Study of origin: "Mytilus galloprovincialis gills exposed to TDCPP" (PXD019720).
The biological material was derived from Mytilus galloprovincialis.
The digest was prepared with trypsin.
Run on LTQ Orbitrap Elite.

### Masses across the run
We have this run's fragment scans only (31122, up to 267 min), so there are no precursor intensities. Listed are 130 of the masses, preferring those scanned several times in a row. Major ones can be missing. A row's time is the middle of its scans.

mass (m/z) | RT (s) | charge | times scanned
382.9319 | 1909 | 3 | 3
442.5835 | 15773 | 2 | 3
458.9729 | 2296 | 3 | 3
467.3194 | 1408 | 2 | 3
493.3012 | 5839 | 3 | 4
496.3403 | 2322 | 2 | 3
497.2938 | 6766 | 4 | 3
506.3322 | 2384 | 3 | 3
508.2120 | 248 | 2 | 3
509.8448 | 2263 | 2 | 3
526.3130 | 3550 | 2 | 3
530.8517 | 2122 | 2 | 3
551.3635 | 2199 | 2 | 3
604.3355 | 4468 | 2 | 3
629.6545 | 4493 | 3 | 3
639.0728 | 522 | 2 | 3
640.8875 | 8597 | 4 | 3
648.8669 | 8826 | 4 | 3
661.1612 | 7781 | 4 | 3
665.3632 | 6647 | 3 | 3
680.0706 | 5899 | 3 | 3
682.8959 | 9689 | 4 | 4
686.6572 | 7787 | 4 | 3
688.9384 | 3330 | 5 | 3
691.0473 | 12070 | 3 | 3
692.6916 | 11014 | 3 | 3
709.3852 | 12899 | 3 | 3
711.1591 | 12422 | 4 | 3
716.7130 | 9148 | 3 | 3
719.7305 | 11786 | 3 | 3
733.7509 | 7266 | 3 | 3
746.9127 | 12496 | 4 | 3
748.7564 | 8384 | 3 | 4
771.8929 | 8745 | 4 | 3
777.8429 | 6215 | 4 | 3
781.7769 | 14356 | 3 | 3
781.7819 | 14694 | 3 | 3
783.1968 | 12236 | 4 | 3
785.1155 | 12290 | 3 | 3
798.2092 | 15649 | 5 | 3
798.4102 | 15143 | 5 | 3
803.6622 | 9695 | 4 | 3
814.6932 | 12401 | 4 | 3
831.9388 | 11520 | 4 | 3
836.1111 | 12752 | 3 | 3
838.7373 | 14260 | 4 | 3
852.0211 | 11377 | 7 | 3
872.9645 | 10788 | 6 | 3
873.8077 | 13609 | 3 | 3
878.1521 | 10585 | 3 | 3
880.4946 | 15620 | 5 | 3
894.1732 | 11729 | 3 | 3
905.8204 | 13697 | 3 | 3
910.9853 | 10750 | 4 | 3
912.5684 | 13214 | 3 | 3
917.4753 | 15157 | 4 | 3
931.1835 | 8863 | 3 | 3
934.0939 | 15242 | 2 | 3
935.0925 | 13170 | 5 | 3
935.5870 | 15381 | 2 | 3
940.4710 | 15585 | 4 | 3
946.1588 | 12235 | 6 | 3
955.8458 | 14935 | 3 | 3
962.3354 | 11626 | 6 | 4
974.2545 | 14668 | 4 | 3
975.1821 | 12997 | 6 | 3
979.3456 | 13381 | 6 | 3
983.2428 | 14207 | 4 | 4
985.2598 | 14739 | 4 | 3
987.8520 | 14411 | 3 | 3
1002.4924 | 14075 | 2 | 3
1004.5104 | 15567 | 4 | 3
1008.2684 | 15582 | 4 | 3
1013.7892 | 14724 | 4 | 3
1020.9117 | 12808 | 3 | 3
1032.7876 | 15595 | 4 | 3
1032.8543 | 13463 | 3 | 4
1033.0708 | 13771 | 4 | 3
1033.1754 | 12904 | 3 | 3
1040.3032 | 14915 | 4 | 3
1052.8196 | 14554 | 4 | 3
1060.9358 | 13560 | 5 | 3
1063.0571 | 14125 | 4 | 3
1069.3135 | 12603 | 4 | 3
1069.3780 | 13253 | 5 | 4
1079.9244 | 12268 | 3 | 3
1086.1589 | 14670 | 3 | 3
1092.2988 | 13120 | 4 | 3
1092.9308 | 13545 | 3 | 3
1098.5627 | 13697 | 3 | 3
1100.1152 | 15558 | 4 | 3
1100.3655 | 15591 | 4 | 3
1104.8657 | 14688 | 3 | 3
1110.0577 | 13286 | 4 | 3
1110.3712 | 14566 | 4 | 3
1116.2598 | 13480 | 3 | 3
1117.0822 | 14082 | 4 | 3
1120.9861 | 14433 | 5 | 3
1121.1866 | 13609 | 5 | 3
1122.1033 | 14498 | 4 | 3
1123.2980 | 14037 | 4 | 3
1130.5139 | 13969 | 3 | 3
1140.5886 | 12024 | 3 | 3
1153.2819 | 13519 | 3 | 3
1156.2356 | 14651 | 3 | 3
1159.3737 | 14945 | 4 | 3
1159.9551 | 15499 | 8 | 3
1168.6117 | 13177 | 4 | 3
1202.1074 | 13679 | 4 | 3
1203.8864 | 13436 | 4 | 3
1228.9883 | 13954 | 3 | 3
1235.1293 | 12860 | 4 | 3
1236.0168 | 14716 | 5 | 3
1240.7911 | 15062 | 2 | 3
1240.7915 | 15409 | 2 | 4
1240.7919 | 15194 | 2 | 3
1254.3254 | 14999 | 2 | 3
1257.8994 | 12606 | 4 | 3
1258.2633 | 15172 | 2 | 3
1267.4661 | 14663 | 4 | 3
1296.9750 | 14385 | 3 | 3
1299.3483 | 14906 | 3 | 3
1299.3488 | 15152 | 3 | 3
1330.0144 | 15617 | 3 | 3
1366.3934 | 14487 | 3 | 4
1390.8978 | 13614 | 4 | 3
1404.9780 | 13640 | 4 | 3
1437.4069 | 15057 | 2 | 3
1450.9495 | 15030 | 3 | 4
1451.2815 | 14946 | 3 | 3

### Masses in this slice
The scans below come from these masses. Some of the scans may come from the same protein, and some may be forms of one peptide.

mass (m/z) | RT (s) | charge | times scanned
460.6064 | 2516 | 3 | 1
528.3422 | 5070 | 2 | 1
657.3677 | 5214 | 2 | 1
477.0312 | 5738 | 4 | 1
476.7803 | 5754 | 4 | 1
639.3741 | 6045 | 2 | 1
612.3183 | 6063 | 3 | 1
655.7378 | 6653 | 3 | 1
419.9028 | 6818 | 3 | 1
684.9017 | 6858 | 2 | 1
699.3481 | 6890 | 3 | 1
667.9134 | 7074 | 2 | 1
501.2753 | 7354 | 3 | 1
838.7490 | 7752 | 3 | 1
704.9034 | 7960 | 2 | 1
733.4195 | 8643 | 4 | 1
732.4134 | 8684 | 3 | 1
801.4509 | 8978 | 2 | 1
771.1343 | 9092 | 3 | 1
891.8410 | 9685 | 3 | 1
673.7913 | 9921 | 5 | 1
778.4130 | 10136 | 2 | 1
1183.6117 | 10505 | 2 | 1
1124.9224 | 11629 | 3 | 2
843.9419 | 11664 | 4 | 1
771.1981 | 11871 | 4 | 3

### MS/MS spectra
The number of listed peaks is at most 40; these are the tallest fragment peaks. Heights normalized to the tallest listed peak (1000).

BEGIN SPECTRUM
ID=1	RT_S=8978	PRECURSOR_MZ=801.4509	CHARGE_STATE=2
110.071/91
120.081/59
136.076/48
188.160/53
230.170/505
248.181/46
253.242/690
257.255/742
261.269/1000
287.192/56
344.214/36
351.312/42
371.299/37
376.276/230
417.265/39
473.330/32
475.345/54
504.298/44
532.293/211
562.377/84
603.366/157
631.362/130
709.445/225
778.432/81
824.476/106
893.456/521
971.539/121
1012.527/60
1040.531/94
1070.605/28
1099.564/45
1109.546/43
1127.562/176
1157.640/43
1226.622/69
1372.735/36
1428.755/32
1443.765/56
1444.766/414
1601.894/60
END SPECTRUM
Fragment ions: 376.276 is y1 +K[TMT6plex]; 475.345 is y2 +V; 562.377 is y3 +S; 709.445 is y4 +F; 824.476 is y5 +D; 971.539 is y6 +F; 1070.605 is y7 +V; 1157.640 is y8 +S; 287.192 is b1 +[TMT6plex]-G; 344.214 is b2 +G; 532.293 is b4 +TS; 631.362 is b5 +V; 778.432 is b6 +F; 893.456 is b7 +D; 1040.531 is b8 +F; 1127.562 is b9 +S; 1226.622 is b10 +V; 1109.546 is b9-H2O; 417.265 is a3; 504.298 is a4; 603.366 is a5; 1012.527 is a8; 1099.564 is a9; 1601.894 is precursor; 120.081 is imm. F; 230.170 is cleaved tag
Candidate: [TMT6plex]-GGTSVFDFSVK[TMT6plex] (almost certain, 99%)
Source protein: Erythrocyte membrane protein band 4.1 (MGAL_10B088101, A0A8B6FT17)

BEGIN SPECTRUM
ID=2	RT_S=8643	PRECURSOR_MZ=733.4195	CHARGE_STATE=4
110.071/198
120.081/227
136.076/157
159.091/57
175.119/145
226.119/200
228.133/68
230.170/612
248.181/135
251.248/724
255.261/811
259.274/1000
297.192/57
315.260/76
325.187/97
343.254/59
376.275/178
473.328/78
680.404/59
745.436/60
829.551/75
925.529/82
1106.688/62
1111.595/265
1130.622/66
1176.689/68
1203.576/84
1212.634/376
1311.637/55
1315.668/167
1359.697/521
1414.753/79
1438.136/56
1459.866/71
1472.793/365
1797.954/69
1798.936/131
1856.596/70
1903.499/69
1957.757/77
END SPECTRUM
Fragment ions: 175.119 is y1 +R; 925.529 is y5; 1111.595 is y7 +GE; 1212.634 is y8 +T; 1359.697 is y9 +F; 1472.793 is y10 +L; 343.254 is b1 +[TMT6plex]-I; 829.551 is b3 +K[TMT6plex]E; 680.404 is b9++; 745.436 is y4-NH3; 315.260 is a1; 226.119 is int. PGA; 228.133 is int. GAV; 325.187 is int. PGAV; 120.081 is imm. F; 136.076 is imm. Y; 230.170 is cleaved tag
Candidate: [TMT6plex]-IK[TMT6plex]EFGTPGAVLFTGEYEK[TMT6plex]TR (highly likely, 90%)
Source protein: Uncharacterized protein (MGAL_10B092277B, A0A8B6DE94)

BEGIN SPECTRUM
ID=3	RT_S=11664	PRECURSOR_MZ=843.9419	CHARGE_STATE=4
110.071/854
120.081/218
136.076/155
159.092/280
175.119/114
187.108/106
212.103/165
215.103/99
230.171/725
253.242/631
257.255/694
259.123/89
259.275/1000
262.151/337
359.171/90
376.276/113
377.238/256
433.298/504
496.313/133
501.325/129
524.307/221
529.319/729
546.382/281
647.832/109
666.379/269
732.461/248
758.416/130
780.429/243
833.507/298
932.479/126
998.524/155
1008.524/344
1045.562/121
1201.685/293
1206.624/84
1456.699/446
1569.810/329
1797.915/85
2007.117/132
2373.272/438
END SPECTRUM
Fragment ions: 376.276 is y1 +K[TMT6plex]; 433.298 is y2 +G; 546.382 is y3 +I; 732.461 is y4 +W; 833.507 is b3 +[TMT6plex]-K[TMT6plex]DM; 1206.624 is b7; 1456.699 is b9 +SY; 1569.810 is b10 +I; 1797.915 is b12 +ID; 136.076 is imm. Y; 159.092 is imm. W; 230.171 is cleaved tag
Candidate: [TMT6plex]-K[TMT6plex]DMNSGDSYIIDNGSQGLWTWIGK[TMT6plex] (highly likely, 90%)
Source protein: Advillin (MGAL_10B091153, A0A8B6C281)

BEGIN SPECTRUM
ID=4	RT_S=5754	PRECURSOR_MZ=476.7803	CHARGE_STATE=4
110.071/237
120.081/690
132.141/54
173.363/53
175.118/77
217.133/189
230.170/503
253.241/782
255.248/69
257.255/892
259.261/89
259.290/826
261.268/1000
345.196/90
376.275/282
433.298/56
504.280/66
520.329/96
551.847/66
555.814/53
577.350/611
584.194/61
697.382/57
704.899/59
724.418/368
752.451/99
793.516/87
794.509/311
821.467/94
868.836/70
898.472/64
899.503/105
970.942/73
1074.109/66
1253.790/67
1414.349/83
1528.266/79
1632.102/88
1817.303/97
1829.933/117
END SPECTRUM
Fragment ions: 376.275 is y1 +K[TMT6plex]; 433.298 is y2 +G; 520.329 is y3 +S; 577.350 is y4 +G; 724.418 is y5 +F; 821.467 is y6 +P; 345.196 is b1 +[TMT6plex]-D; 110.071 is imm. H; 120.081 is imm. F; 230.170 is cleaved tag
Candidate: [TMT6plex]-DK[TMT6plex]PHFPFGSGK[TMT6plex] (almost certain, 99%)
Source protein: Galectin 1 (A0A0C5Q4E5)

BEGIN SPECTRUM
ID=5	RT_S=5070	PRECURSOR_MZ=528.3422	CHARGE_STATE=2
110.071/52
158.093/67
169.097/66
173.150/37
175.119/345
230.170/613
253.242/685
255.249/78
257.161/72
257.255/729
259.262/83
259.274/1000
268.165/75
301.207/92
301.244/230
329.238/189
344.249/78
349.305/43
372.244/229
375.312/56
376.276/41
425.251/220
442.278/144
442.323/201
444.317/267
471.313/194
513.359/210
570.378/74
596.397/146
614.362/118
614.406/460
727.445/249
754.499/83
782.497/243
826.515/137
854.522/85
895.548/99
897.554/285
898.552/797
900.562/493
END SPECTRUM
Fragment ions: 175.119 is y1 +R; 442.278 is y4 +PAV; 614.362 is y6 +AT; 727.445 is y7 +L; 329.238 is b1 +[TMT6plex]-V; 442.323 is b2 +L; 513.359 is b3 +A; 614.406 is b4 +T; 782.497 is b6 +PA; 158.093 is y1-NH3; 257.161 is y2-NH3; 425.251 is y4-NH3; 596.397 is b4-H2O; 301.244 is a1; 754.499 is a6; 268.165 is int. PAV; 230.170 is cleaved tag
Candidate: [TMT6plex]-VLATPAVR (almost certain, 99%)
Source protein: Dihydrolipoamide acetyltransferase component of pyruvate dehydrogenase complex (MGAL_10B015372, A0A8B6H9P5)

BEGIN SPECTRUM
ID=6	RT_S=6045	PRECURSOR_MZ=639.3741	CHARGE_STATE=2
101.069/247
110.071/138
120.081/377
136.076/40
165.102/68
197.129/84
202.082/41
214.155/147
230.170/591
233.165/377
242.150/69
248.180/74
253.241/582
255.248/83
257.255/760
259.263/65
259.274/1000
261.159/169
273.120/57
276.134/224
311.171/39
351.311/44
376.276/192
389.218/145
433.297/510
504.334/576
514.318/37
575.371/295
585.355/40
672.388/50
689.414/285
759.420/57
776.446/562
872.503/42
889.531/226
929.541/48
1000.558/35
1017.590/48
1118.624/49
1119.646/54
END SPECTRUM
Fragment ions: 376.276 is y1 +K[TMT6plex]; 433.297 is y2 +G; 504.334 is y3 +A; 575.371 is y4 +A; 689.414 is y5 +N; 776.446 is y6 +S; 889.531 is y7 +L; 1017.590 is y8 +Q; 261.159 is b2 +LF; 389.218 is b3 +Q; 672.388 is y5-NH3; 759.420 is y6-NH3; 872.503 is y7-NH3; 1000.558 is y8-NH3; 233.165 is a2; 202.082 is int. SN; 214.155 is int. QL-CO; 242.150 is int. QL; 273.120 is int. SNA; 276.134 is int. FQ; 120.081 is imm. F; 230.170 is cleaved tag
Candidate: LFQLSNAAGK[TMT6plex] (almost certain, 99%)
Source protein: Advillin (MGAL_10B091153, A0A8B6C281)

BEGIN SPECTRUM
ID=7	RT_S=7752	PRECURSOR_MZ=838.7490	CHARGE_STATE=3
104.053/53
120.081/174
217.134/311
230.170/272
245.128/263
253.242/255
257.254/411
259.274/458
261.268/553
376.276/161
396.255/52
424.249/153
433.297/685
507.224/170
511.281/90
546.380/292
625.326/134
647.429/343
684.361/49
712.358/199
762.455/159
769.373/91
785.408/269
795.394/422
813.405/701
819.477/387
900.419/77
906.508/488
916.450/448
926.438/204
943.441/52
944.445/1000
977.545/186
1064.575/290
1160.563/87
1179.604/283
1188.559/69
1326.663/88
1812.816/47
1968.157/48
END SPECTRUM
Fragment ions: 376.276 is y1 +K[TMT6plex]; 433.297 is y2 +G; 546.380 is y3 +L; 647.429 is y4 +T; 762.455 is y5 +D; 819.477 is y6 +G; 906.508 is y7 +S; 977.545 is y8 +A; 1064.575 is y9 +S; 1179.604 is y10 +D; 1326.663 is y11 +F; 424.249 is b2 +[TMT6plex]-GH; 511.281 is b3 +S; 625.326 is b4 +N; 712.358 is b5 +S; 813.405 is b6 +T; 944.445 is b7 +M; 1188.559 is b9 +PF; 795.394 is b6-H2O; 926.438 is b7-H2O; 396.255 is a2; 684.361 is a5; 785.408 is a6; 916.450 is a7; 1160.563 is a9; 217.134 is int. PF-CO; 245.128 is int. PF; 507.224 is int. PFFD; 104.053 is imm. M; 120.081 is imm. F; 230.170 is cleaved tag
Candidate: [TMT6plex]-GHSNSTMPFFDSASGDTLGK[TMT6plex] (almost certain, 99%)
Source protein: Erythrocyte membrane protein band 4.1 (MGAL_10B088101, A0A8B6FT17)

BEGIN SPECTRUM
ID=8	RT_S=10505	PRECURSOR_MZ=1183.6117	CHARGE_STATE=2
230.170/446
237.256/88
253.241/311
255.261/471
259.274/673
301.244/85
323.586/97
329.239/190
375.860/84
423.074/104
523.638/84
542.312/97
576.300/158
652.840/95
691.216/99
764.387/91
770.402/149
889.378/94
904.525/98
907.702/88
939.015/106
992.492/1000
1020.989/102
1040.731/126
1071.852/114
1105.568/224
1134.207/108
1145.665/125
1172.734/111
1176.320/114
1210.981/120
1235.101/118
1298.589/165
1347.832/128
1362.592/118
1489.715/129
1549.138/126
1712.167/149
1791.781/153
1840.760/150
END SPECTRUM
Fragment ions: 770.402 is y4; 329.239 is b1 +[TMT6plex]-V; 576.300 is b3 +C[Carbamidomethyl]S; 764.387 is b5 +ST; 992.492 is b7 +LD; 1105.568 is b8 +I; 301.244 is a1; 230.170 is cleaved tag
Candidate: [TMT6plex]-VC[Carbamidomethyl]SSTLDIYTNIC[Carbamidomethyl]SFK[TMT6plex] (highly likely, 90%)
Source protein: Fibrillin 1 (MGAL_10B036187, A0A8B6GUZ8)

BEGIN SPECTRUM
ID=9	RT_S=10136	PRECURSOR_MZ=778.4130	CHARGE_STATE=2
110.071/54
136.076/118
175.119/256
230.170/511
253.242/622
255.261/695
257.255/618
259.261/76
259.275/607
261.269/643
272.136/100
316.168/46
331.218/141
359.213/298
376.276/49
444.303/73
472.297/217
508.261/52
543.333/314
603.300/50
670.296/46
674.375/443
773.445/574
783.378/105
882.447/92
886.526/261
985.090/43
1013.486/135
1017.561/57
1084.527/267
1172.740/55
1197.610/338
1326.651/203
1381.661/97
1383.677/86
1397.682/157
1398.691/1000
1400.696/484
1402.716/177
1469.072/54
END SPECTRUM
Fragment ions: 175.119 is y1 +R; 670.296 is y5; 783.378 is y6 +L; 882.447 is y7 +V; 1013.486 is y8 +M; 1084.527 is y9 +A; 1197.610 is y10 +L; 359.213 is b1 +[TMT6plex]-E; 472.297 is b2 +L; 543.333 is b3 +A; 674.375 is b4 +M; 773.445 is b5 +V; 886.526 is b6 +L; 1017.561 is b7 +M; 272.136 is y2-NH3; 331.218 is a1; 444.303 is a2; 316.168 is int. LAM; 136.076 is imm. Y; 230.170 is cleaved tag
Candidate: [TMT6plex]-ELAMVLMSYNR (almost certain, 99%)
Source protein: EF-hand domain-containing protein (MGAL_10B008306, A0A8B6GEP1)

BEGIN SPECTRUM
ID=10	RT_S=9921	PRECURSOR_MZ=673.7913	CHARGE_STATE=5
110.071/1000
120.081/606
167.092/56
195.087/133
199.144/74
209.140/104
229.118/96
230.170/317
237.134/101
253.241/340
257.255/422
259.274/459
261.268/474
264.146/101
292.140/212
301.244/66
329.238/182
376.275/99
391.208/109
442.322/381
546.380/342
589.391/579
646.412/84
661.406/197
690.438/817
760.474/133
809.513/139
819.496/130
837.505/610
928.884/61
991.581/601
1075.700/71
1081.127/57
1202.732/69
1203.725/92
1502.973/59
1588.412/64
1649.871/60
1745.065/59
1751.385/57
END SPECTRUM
Fragment ions: 376.275 is y1 +K[TMT6plex]; 546.380 is y3 +GL; 661.406 is y4 +D; 760.474 is y5 +V; 329.238 is b1 +[TMT6plex]-V; 442.322 is b2 +I; 589.391 is b3 +F; 690.438 is b4 +T; 837.505 is b5 +F; 991.581 is b7 +PG; 819.496 is b5-H2O; 301.244 is a1; 809.513 is a5; 167.092 is int. GH-CO; 195.087 is int. GH; 199.144 is int. VV; 209.140 is int. HV-CO; 229.118 is int. VE; 237.134 is int. HV; 292.140 is int. PGH; 391.208 is int. PGHV; 110.071 is imm. H; 120.081 is imm. F; 230.170 is cleaved tag
Candidate: [TMT6plex]-VIFTFPGHVVELGQDHELK[TMT6plex]VDGLK[TMT6plex] (highly likely, 90%)
Source protein: Fibrillin 1 (MGAL_10B036187, A0A8B6GUZ8)

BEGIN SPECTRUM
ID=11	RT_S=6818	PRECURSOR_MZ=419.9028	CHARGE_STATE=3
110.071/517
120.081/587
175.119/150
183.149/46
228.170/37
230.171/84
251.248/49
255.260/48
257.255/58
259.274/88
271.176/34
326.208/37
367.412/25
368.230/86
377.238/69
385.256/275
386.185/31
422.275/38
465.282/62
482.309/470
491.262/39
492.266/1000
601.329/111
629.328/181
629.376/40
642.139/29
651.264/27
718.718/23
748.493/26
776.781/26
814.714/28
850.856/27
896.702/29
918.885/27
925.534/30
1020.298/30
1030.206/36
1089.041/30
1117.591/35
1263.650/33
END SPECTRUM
Fragment ions: 175.119 is y1 +R; 385.256 is y3 +PL; 482.309 is y4 +P; 629.376 is y5 +F; 377.238 is b1 +[TMT6plex]-F; 492.266 is b2 +D; 629.328 is b3 +H; 271.176 is y2-NH3; 368.230 is y3-NH3; 465.282 is y4-NH3; 601.329 is a3; 110.071 is imm. H; 120.081 is imm. F; 230.171 is cleaved tag
Candidate: [TMT6plex]-FDHFPPLR (almost certain, 99%)
Source protein: Uncharacterized protein (MGAL_10B008064, A0A8B6E8Z8)

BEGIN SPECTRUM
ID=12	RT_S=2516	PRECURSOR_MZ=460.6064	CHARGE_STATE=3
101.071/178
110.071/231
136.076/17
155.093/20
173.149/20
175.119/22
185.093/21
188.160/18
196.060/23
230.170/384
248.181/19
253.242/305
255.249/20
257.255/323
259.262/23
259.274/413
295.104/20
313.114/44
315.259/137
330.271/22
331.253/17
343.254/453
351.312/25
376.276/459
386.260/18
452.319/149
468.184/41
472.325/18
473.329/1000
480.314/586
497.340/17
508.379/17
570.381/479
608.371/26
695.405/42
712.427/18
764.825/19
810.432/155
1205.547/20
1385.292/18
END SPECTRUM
Fragment ions: 376.276 is y1 +K[TMT6plex]; 473.329 is y2 +P; 570.381 is y3 +P; 343.254 is b1 +[TMT6plex]-L; 480.314 is b2 +H; 608.371 is b3 +Q; 695.405 is b4 +S; 810.432 is b5 +D; 315.259 is a1; 452.319 is a2; 468.184 is int. HQSD; 101.071 is imm. Q; 110.071 is imm. H; 230.170 is cleaved tag
Candidate: [TMT6plex]-LHQSDPPK[TMT6plex] (almost certain, 99%)
Source protein: Erythrocyte membrane protein band 4.1 (MGAL_10B088101, A0A8B6FT17)

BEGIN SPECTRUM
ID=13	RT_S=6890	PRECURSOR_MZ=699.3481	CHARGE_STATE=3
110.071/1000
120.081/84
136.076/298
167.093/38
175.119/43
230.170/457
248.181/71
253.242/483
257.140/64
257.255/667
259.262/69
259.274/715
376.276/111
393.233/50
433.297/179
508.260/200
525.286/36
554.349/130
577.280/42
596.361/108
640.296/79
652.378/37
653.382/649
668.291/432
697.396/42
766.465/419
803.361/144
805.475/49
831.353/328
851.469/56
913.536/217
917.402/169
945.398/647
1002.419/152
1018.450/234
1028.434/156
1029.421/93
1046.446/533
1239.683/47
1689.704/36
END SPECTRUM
Fragment ions: 376.276 is y1 +K[TMT6plex]; 433.297 is y2 +G; 596.361 is y3 +Y; 653.382 is y4 +G; 766.465 is y5 +I; 913.536 is y6 +F; 393.233 is b1 +[TMT6plex]-Y; 508.260 is b2 +D; 668.291 is b3 +C[Carbamidomethyl]; 831.353 is b4 +Y; 945.398 is b5 +N; 1046.446 is b6 +T; 1028.434 is b6-H2O; 1029.421 is b6-NH3; 640.296 is a3; 803.361 is a4; 917.402 is a5; 1018.450 is a6; 110.071 is imm. H; 120.081 is imm. F; 136.076 is imm. Y; 230.170 is cleaved tag
Candidate: [TMT6plex]-YDC[Carbamidomethyl]YNTHFIGYGK[TMT6plex] (almost certain, 99%)
Source protein: Fibrillin 1 (MGAL_10B036187, A0A8B6GUZ8)

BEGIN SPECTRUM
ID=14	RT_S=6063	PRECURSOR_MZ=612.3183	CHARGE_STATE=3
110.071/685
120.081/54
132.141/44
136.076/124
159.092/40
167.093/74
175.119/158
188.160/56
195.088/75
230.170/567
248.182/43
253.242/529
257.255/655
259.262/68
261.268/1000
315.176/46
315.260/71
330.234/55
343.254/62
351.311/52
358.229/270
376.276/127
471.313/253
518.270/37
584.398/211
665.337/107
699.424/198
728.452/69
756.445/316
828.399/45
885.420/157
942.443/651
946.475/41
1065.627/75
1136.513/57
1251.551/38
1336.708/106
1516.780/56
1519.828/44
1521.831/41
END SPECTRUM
Fragment ions: 175.119 is y1 +R; 518.270 is y4 +NTQ; 665.337 is y5 +F; 828.399 is y6 +Y; 885.420 is y7 +G; 942.443 is y8 +G; 1136.513 is y10 +GH; 1251.551 is y11 +N[Deamidated]; 358.229 is b1 +[TMT6plex]-Q; 471.313 is b2 +L; 584.398 is b3 +L; 699.424 is b4 +N[Deamidated]; 756.445 is b5 +G; 330.234 is a1; 728.452 is a5; 167.093 is int. GH-CO; 195.088 is int. GH; 110.071 is imm. H; 120.081 is imm. F; 136.076 is imm. Y; 230.170 is cleaved tag
Candidate: [TMT6plex]-QLLN[Deamidated]GHGGYFNTQR (almost certain, 99%)
Source protein: Collagen, type XVIII, alpha (MGAL_10B039461, A0A8B6F7Q1)

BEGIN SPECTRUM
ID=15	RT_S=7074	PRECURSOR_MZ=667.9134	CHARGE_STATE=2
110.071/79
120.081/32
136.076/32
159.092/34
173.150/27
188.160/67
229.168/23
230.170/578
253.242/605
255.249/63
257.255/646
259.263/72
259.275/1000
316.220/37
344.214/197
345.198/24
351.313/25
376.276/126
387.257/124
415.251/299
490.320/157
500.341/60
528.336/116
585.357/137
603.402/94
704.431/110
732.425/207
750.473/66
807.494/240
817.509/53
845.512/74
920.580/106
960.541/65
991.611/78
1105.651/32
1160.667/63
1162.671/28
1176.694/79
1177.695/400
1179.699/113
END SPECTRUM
Fragment ions: 376.276 is y1 +K[TMT6plex]; 490.320 is y2 +N; 603.402 is y3 +I; 750.473 is y4 +F; 807.494 is y5 +G; 920.580 is y6 +I; 991.611 is y7 +A; 344.214 is b1 +[TMT6plex]-N; 415.251 is b2 +A; 528.336 is b3 +I; 585.357 is b4 +G; 732.425 is b5 +F; 845.512 is b6 +I; 316.220 is a1; 387.257 is a2; 500.341 is a3; 704.431 is a5; 817.509 is a6; 120.081 is imm. F; 230.170 is cleaved tag
Candidate: [TMT6plex]-NAIGFINK[TMT6plex] (almost certain, 99%)
Source protein: Advillin (MGAL_10B091153, A0A8B6C281)

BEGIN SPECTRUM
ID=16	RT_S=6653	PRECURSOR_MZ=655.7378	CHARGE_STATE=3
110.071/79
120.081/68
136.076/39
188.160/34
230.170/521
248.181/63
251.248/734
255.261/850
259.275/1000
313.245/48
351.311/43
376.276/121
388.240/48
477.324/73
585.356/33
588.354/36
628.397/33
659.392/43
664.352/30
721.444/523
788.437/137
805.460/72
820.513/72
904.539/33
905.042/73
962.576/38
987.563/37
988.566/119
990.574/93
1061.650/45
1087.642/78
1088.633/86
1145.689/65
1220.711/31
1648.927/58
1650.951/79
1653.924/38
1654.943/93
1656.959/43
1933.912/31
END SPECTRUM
Fragment ions: 376.276 is y1 +K[TMT6plex]; 477.324 is y2 +T; 721.444 is y4 +PF; 820.513 is y5 +V; 388.240 is b2 +[TMT6plex]-GT; 588.354 is b4 +LS; 659.392 is b5 +A; 788.437 is b6 +E; 1145.689 is b7 +K[TMT6plex]; 120.081 is imm. F; 230.170 is cleaved tag
Candidate: [TMT6plex]-GTLSAEK[TMT6plex]VPFTK[TMT6plex] (almost certain, 99%)
Source protein: LRP2-binding protein (MGAL_10B073093, A0A8B6CET6)

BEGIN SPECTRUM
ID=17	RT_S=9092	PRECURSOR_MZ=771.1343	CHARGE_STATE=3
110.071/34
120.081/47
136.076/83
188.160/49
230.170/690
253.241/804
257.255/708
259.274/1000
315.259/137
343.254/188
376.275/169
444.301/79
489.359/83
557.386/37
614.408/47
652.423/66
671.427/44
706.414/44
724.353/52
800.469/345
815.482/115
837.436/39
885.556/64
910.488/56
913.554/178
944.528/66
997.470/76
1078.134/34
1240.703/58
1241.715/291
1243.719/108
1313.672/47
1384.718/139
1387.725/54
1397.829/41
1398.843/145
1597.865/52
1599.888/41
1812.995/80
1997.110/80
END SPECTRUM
Fragment ions: 376.275 is y1 +K[TMT6plex]; 489.359 is y2 +L; 652.423 is y3 +Y; 815.482 is y4 +Y; 944.528 is y5 +E; 1398.843 is y7 +PK[TMT6plex]; 343.254 is b1 +[TMT6plex]-I; 444.301 is b2 +T; 557.386 is b3 +L; 614.408 is b4 +G; 671.427 is b5 +G; 800.469 is b6 +E; 913.554 is b7 +I; 315.259 is a1; 885.556 is a7; 910.488 is int. PK[TMT6plex]EYY; 136.076 is imm. Y; 230.170 is cleaved tag
Candidate: [TMT6plex]-ITLGGEIPK[TMT6plex]EYYLK[TMT6plex] (almost certain, 99%)
Source protein: SEC14-like protein 2 (MGAL_10B039695, A0A8B6CWH3)

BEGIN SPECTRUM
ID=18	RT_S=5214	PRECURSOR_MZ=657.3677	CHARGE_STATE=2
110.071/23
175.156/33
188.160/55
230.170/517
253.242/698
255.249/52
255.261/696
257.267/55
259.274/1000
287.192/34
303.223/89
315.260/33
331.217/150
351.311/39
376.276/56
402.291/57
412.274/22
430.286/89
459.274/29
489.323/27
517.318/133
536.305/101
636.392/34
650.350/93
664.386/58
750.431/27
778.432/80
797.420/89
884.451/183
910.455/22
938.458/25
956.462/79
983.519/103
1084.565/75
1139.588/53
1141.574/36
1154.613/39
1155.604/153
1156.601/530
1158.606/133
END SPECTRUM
Fragment ions: 376.276 is y1 +K[TMT6plex]; 536.305 is y2 +C[Carbamidomethyl]; 650.350 is y3 +N; 797.420 is y4 +F; 884.451 is y5 +S; 983.519 is y6 +V; 331.217 is b1 +[TMT6plex]-T; 430.286 is b2 +V; 517.318 is b3 +S; 664.386 is b4 +F; 778.432 is b5 +N; 938.458 is b6 +C[Carbamidomethyl]; 412.274 is b2-H2O; 303.223 is a1; 402.291 is a2; 489.323 is a3; 636.392 is a4; 750.431 is a5; 230.170 is cleaved tag
Candidate: [TMT6plex]-TVSFNC[Carbamidomethyl]K[TMT6plex] (almost certain, 99%)
Source protein: Zinc finger RNA-binding protein (MGAL_10B066543, A0A8B6FFE1)

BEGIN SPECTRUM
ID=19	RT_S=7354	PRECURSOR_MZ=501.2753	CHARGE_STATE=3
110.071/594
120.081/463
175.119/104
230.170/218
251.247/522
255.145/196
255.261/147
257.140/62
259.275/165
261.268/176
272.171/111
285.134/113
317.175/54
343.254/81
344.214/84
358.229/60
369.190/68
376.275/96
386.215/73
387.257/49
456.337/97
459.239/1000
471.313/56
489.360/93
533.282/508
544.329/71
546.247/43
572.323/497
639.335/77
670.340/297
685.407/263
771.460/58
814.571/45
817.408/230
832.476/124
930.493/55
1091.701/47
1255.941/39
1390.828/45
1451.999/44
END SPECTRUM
Fragment ions: 175.119 is y1 +R; 272.171 is y2 +P; 386.215 is y3 +N; 533.282 is y4 +F; 670.340 is y5 +H; 817.408 is y6 +F; 930.493 is y7 +L; 344.214 is b2 +[TMT6plex]-GG; 459.239 is b3 +D; 572.323 is b4 +I; 685.407 is b5 +L; 832.476 is b6 +F; 255.145 is y2-NH3; 369.190 is y3-NH3; 544.329 is a4; 257.140 is int. FH-CO; 285.134 is int. FH; 546.247 is int. FHFN; 110.071 is imm. H; 120.081 is imm. F; 230.170 is cleaved tag
Candidate: [TMT6plex]-GGDILFHFNPR (almost certain, 99%)
Source protein: Galectin 1 (A0A0C5Q4E5)

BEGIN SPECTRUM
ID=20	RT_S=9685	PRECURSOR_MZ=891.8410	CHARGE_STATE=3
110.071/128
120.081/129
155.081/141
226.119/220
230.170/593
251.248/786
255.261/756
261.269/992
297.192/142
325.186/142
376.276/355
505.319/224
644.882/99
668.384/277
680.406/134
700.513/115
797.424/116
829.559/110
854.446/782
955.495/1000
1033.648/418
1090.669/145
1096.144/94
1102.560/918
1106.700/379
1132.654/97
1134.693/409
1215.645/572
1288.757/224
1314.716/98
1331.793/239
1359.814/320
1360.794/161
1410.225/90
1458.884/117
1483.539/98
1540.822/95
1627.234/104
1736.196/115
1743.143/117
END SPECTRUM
Against scan 2, this peptide measures about 257.15 Da lighter. The peaks in common include that scan's b3 and b9++. Moved by the same mass: that scan's y5 to 668.384 (y3 here), y7 to 854.446 (y5 here), y8 to 955.495 (y6 here), y9 to 1102.560 (y7 here), y10 to 1215.645 (y8 here).
Fragment ions: 376.276 is y1 +K[TMT6plex]; 505.319 is y2 +E; 668.384 is y3 +Y; 797.424 is y4 +E; 854.446 is y5 +G; 955.495 is y6 +T; 1102.560 is y7 +F; 1215.645 is y8 +L; 1314.716 is y9 +V; 700.513 is b2 +[TMT6plex]-IK[TMT6plex]; 829.559 is b3 +E; 1033.648 is b5 +FG; 1134.693 is b6 +T; 1288.757 is b8 +PG; 644.882 is b8++; 1359.814 is b9 +A; 680.406 is b9++; 1458.884 is b10 +V; 1106.700 is a6; 155.081 is int. PG; 226.119 is int. PGA; 325.186 is int. PGAV; 120.081 is imm. F; 230.170 is cleaved tag
Candidate: [TMT6plex]-IK[TMT6plex]EFGTPGAVLFTGEYEK[TMT6plex] (almost certain, 99%)
Source protein: Uncharacterized protein (MGAL_10B092277B, A0A8B6DE94)

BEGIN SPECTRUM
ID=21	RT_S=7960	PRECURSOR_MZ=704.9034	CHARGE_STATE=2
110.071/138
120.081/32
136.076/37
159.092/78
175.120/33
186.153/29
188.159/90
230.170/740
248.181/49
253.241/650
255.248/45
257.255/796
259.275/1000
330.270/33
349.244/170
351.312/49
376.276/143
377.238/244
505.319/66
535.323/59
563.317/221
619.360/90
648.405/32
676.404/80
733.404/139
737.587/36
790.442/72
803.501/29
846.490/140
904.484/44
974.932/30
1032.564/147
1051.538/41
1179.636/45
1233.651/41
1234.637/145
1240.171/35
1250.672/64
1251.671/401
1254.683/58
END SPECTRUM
Fragment ions: 376.276 is y1 +K[TMT6plex]; 505.319 is y2 +E; 619.360 is y3 +N; 733.404 is y4 +N; 846.490 is y5 +L; 1032.564 is y6 +W; 377.238 is b1 +[TMT6plex]-F; 563.317 is b2 +W; 676.404 is b3 +L; 790.442 is b4 +N; 904.484 is b5 +N; 349.244 is a1; 535.323 is a2; 648.405 is a3; 120.081 is imm. F; 159.092 is imm. W; 230.170 is cleaved tag
Candidate: [TMT6plex]-FWLNNEK[TMT6plex] (almost certain, 99%)
Source protein: Erythrocyte membrane protein band 4.1 (MGAL_10B088101, A0A8B6FT17)

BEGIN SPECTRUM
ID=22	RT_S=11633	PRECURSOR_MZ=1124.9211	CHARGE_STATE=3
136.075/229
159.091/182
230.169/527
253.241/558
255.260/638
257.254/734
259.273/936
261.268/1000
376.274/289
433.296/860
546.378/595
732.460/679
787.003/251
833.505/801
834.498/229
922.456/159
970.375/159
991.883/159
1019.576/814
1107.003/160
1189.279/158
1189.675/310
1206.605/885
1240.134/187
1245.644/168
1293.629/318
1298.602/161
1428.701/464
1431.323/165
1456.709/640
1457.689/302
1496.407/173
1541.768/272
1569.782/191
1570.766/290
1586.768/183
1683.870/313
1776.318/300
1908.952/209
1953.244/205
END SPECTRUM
The same neutral mass as scan 3, in a different charge state. Shared peaks include that scan's b3, b7, b9, b10, y1, y2, y3 and y4.
Fragment ions: 376.274 is y1 +K[TMT6plex]; 433.296 is y2 +G; 546.378 is y3 +I; 732.460 is y4 +W; 1019.576 is y6 +WT; 1189.675 is y8 +GL; 833.505 is b3 +[TMT6plex]-K[TMT6plex]DM; 1206.605 is b7; 1293.629 is b8 +S; 1456.709 is b9 +Y; 1569.782 is b10 +I; 136.075 is imm. Y; 159.091 is imm. W; 230.169 is cleaved tag
Candidate: [TMT6plex]-K[TMT6plex]DMNSGDSYIIDNGSQGLWTWIGK[TMT6plex] (highly likely, 90%)
Source protein: Advillin (MGAL_10B091153, A0A8B6C281)

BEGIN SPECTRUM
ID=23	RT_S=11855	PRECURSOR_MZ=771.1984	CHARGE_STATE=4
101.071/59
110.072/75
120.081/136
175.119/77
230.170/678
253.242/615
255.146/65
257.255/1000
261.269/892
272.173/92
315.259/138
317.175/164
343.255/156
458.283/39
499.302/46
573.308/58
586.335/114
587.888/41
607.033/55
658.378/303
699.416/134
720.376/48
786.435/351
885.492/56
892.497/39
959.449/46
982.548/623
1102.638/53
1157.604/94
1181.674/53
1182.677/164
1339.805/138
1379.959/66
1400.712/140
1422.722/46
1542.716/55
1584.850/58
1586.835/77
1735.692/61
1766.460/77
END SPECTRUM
Fragment ions: 175.119 is y1 +R; 272.173 is y2 +P; 499.302 is y4 +VQ; 586.335 is y5 +S; 699.416 is y6 +L; 885.492 is y7 +W; 982.548 is y8 +P; 1339.805 is y9 +K[TMT6plex]; 343.255 is b1 +[TMT6plex]-I; 658.378 is b3 +WE; 786.435 is b4 +Q; 1157.604 is b7 +IEE; 255.146 is y2-NH3; 315.259 is a1; 101.071 is imm. Q; 230.170 is cleaved tag
Candidate: [TMT6plex]-IWEQIEELK[TMT6plex]DK[TMT6plex]PWLSVQPR (almost certain, 99%)
Source protein: Dynein heavy chain 1, cytosolic (MGAL_10B092103, A0A8B6BSM2)

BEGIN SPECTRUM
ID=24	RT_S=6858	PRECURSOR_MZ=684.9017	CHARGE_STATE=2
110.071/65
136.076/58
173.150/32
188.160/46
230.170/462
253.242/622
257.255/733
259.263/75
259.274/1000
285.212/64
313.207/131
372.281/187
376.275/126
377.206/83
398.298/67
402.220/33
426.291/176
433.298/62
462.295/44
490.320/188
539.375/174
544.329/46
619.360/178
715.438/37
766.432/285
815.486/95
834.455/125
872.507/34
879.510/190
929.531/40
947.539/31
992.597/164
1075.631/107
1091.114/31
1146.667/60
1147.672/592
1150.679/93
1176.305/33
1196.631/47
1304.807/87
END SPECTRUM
Fragment ions: 376.275 is y1 +K[TMT6plex]; 433.298 is y2 +G; 490.320 is y3 +G; 619.360 is y4 +E; 766.432 is y5 +F; 879.510 is y6 +I; 992.597 is y7 +I; 377.206 is b1 +[TMT6plex]-M[Oxidation]; 426.291 is b2-CH4SO; 539.375 is b3-CH4SO; 815.486 is b5-CH4SO; 872.507 is b6-CH4SO; 929.531 is b7-CH4SO; 462.295 is a2; 230.170 is cleaved tag
Candidate: [TMT6plex]-M[Oxidation]IIFEGGK[TMT6plex] (almost certain, 99%)
Source protein: Advillin (MGAL_10B091153, A0A8B6C281)

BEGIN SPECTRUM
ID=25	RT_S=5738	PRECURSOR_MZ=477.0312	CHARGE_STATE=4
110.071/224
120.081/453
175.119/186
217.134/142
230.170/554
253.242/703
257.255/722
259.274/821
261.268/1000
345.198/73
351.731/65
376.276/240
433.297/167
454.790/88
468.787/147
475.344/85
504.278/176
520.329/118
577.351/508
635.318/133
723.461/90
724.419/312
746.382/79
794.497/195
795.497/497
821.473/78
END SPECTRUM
Fragment ions: 376.276 is y1 +K[TMT6plex]; 433.297 is y2 +G; 520.329 is y3 +S; 577.351 is y4 +G; 724.419 is y5 +F; 821.473 is y6 +P; 345.198 is b1 +[TMT6plex]-D; 351.731 is b2++ +K[TMT6plex]; 468.787 is b4++ +PH; 110.071 is imm. H; 120.081 is imm. F; 230.170 is cleaved tag
Candidate: [TMT6plex]-DK[TMT6plex]PHFPFGSGK[TMT6plex] via the M+1 peak (almost certain, 99%)
Source protein: Galectin 1 (A0A0C5Q4E5)

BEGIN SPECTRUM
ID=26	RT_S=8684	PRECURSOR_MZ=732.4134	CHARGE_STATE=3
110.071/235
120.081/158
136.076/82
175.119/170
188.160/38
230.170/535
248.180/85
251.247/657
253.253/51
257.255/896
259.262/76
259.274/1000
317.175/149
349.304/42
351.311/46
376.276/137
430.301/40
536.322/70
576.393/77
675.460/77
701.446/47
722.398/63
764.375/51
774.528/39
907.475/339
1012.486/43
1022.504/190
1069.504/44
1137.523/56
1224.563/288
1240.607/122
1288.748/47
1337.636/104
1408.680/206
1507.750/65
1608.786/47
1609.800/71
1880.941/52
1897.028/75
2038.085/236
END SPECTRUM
Fragment ions: 175.119 is y1 +R; 536.322 is y4 +TFL; 722.398 is y5 +W; 907.475 is y7 +GQ; 1022.504 is y8 +N[Deamidated]; 1137.523 is y9 +D; 1224.563 is y10 +S; 1337.636 is y11 +L; 1408.680 is y12 +A; 1507.750 is y13 +V; 1608.786 is y14 +T; 1288.748 is b8; 120.081 is imm. F; 230.170 is cleaved tag; 1609.800 is y14 isotope
Candidate: [TMT6plex]-K[TMT6plex]TVALSDN[Deamidated]GQWTFLR (almost certain, 99%)
Source protein: Uncharacterized protein (MGAL_10B072253, A0A8B6ETQ0)

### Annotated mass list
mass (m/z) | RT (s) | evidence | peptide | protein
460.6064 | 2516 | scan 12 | [TMT6plex]-LHQSDPPK[TMT6plex] | Erythrocyte membrane protein band 4.1 (A0A8B6FT17)
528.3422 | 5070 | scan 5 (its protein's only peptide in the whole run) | [TMT6plex]-VLATPAVR | Dihydrolipoamide acetyltransferase component of pyruvate dehydrogenase complex (A0A8B6H9P5) (rests on one peptide)
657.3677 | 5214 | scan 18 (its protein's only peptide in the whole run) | [TMT6plex]-TVSFNC[Carbamidomethyl]K[TMT6plex] | Zinc finger RNA-binding protein (A0A8B6FFE1) (rests on one peptide)
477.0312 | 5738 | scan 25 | [TMT6plex]-DK[TMT6plex]PHFPFGSGK[TMT6plex] via the M+1 peak | Galectin 1 (A0A0C5Q4E5)
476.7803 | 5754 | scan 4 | [TMT6plex]-DK[TMT6plex]PHFPFGSGK[TMT6plex] | Galectin 1 (A0A0C5Q4E5)
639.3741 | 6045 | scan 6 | LFQLSNAAGK[TMT6plex] | Advillin (A0A8B6C281)
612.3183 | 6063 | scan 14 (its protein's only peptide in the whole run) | [TMT6plex]-QLLN[Deamidated]GHGGYFNTQR | Collagen, type XVIII, alpha (A0A8B6F7Q1) (rests on one peptide)
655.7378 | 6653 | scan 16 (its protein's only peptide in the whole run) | [TMT6plex]-GTLSAEK[TMT6plex]VPFTK[TMT6plex] | LRP2-binding protein (A0A8B6CET6) (rests on one peptide)
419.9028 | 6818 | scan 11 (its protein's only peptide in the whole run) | [TMT6plex]-FDHFPPLR | Uncharacterized protein (A0A8B6E8Z8) (rests on one peptide)
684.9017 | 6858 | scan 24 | [TMT6plex]-M[Oxidation]IIFEGGK[TMT6plex] | Advillin (A0A8B6C281)
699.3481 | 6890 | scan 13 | [TMT6plex]-YDC[Carbamidomethyl]YNTHFIGYGK[TMT6plex] | Fibrillin 1 (A0A8B6GUZ8)
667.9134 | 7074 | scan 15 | [TMT6plex]-NAIGFINK[TMT6plex] | Advillin (A0A8B6C281)
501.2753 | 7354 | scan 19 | [TMT6plex]-GGDILFHFNPR | Galectin 1 (A0A0C5Q4E5)
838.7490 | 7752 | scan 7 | [TMT6plex]-GHSNSTMPFFDSASGDTLGK[TMT6plex] | Erythrocyte membrane protein band 4.1 (A0A8B6FT17)
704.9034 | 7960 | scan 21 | [TMT6plex]-FWLNNEK[TMT6plex] | Erythrocyte membrane protein band 4.1 (A0A8B6FT17)
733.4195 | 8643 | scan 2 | [TMT6plex]-IK[TMT6plex]EFGTPGAVLFTGEYEK[TMT6plex]TR | Uncharacterized protein (A0A8B6DE94)
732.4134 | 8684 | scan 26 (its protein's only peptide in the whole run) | [TMT6plex]-K[TMT6plex]TVALSDN[Deamidated]GQWTFLR | Uncharacterized protein (A0A8B6ETQ0) (rests on one peptide)
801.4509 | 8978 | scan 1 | [TMT6plex]-GGTSVFDFSVK[TMT6plex] | Erythrocyte membrane protein band 4.1 (A0A8B6FT17)
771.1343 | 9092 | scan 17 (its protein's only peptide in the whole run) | [TMT6plex]-ITLGGEIPK[TMT6plex]EYYLK[TMT6plex] | SEC14-like protein 2 (A0A8B6CWH3) (rests on one peptide)
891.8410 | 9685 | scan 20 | [TMT6plex]-IK[TMT6plex]EFGTPGAVLFTGEYEK[TMT6plex] | Uncharacterized protein (A0A8B6DE94)
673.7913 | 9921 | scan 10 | [TMT6plex]-VIFTFPGHVVELGQDHELK[TMT6plex]VDGLK[TMT6plex] | Fibrillin 1 (A0A8B6GUZ8)
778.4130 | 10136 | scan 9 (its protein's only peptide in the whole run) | [TMT6plex]-ELAMVLMSYNR | EF-hand domain-containing protein (A0A8B6GEP1) (rests on one peptide)
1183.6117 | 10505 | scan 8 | [TMT6plex]-VC[Carbamidomethyl]SSTLDIYTNIC[Carbamidomethyl]SFK[TMT6plex] | Fibrillin 1 (A0A8B6GUZ8)
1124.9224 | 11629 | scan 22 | [TMT6plex]-K[TMT6plex]DMNSGDSYIIDNGSQGLWTWIGK[TMT6plex] | Advillin (A0A8B6C281)
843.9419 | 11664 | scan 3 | [TMT6plex]-K[TMT6plex]DMNSGDSYIIDNGSQGLWTWIGK[TMT6plex] | Advillin (A0A8B6C281)
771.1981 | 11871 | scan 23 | [TMT6plex]-IWEQIEELK[TMT6plex]DK[TMT6plex]PWLSVQPR | Dynein heavy chain 1, cytosolic (A0A8B6BSM2)

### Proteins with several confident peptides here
- Scans 1, 7, 12 and 21: 4 peptides of Erythrocyte membrane protein band 4.1 (MGAL_10B088101, A0A8B6FT17). These scans cover residues 244-250, 258-268, 475-482 and 904-923 of its 1012 residues.
- Scans 2 and 20: 2 peptides of Uncharacterized protein (MGAL_10B092277B, A0A8B6DE94). These scans cover residues 59-78 of its 234 residues.
- Scans 3, 6, 15, 22 and 24: 4 peptides of Advillin (MGAL_10B091153, A0A8B6C281). These scans cover residues 286-309, 322-329, 501-508 and 629-638 of its 794 residues.
- Scans 4, 19 and 25: 2 peptides of Galectin 1 (A0A0C5Q4E5). These scans cover residues 49-59 and 81-91 of its 555 residues.
- Scans 8, 10 and 13: 3 peptides of Fibrillin 1 (MGAL_10B036187, A0A8B6GUZ8). These scans cover residues 245-257, 560-583 and 1118-1133 of its 1369 residues.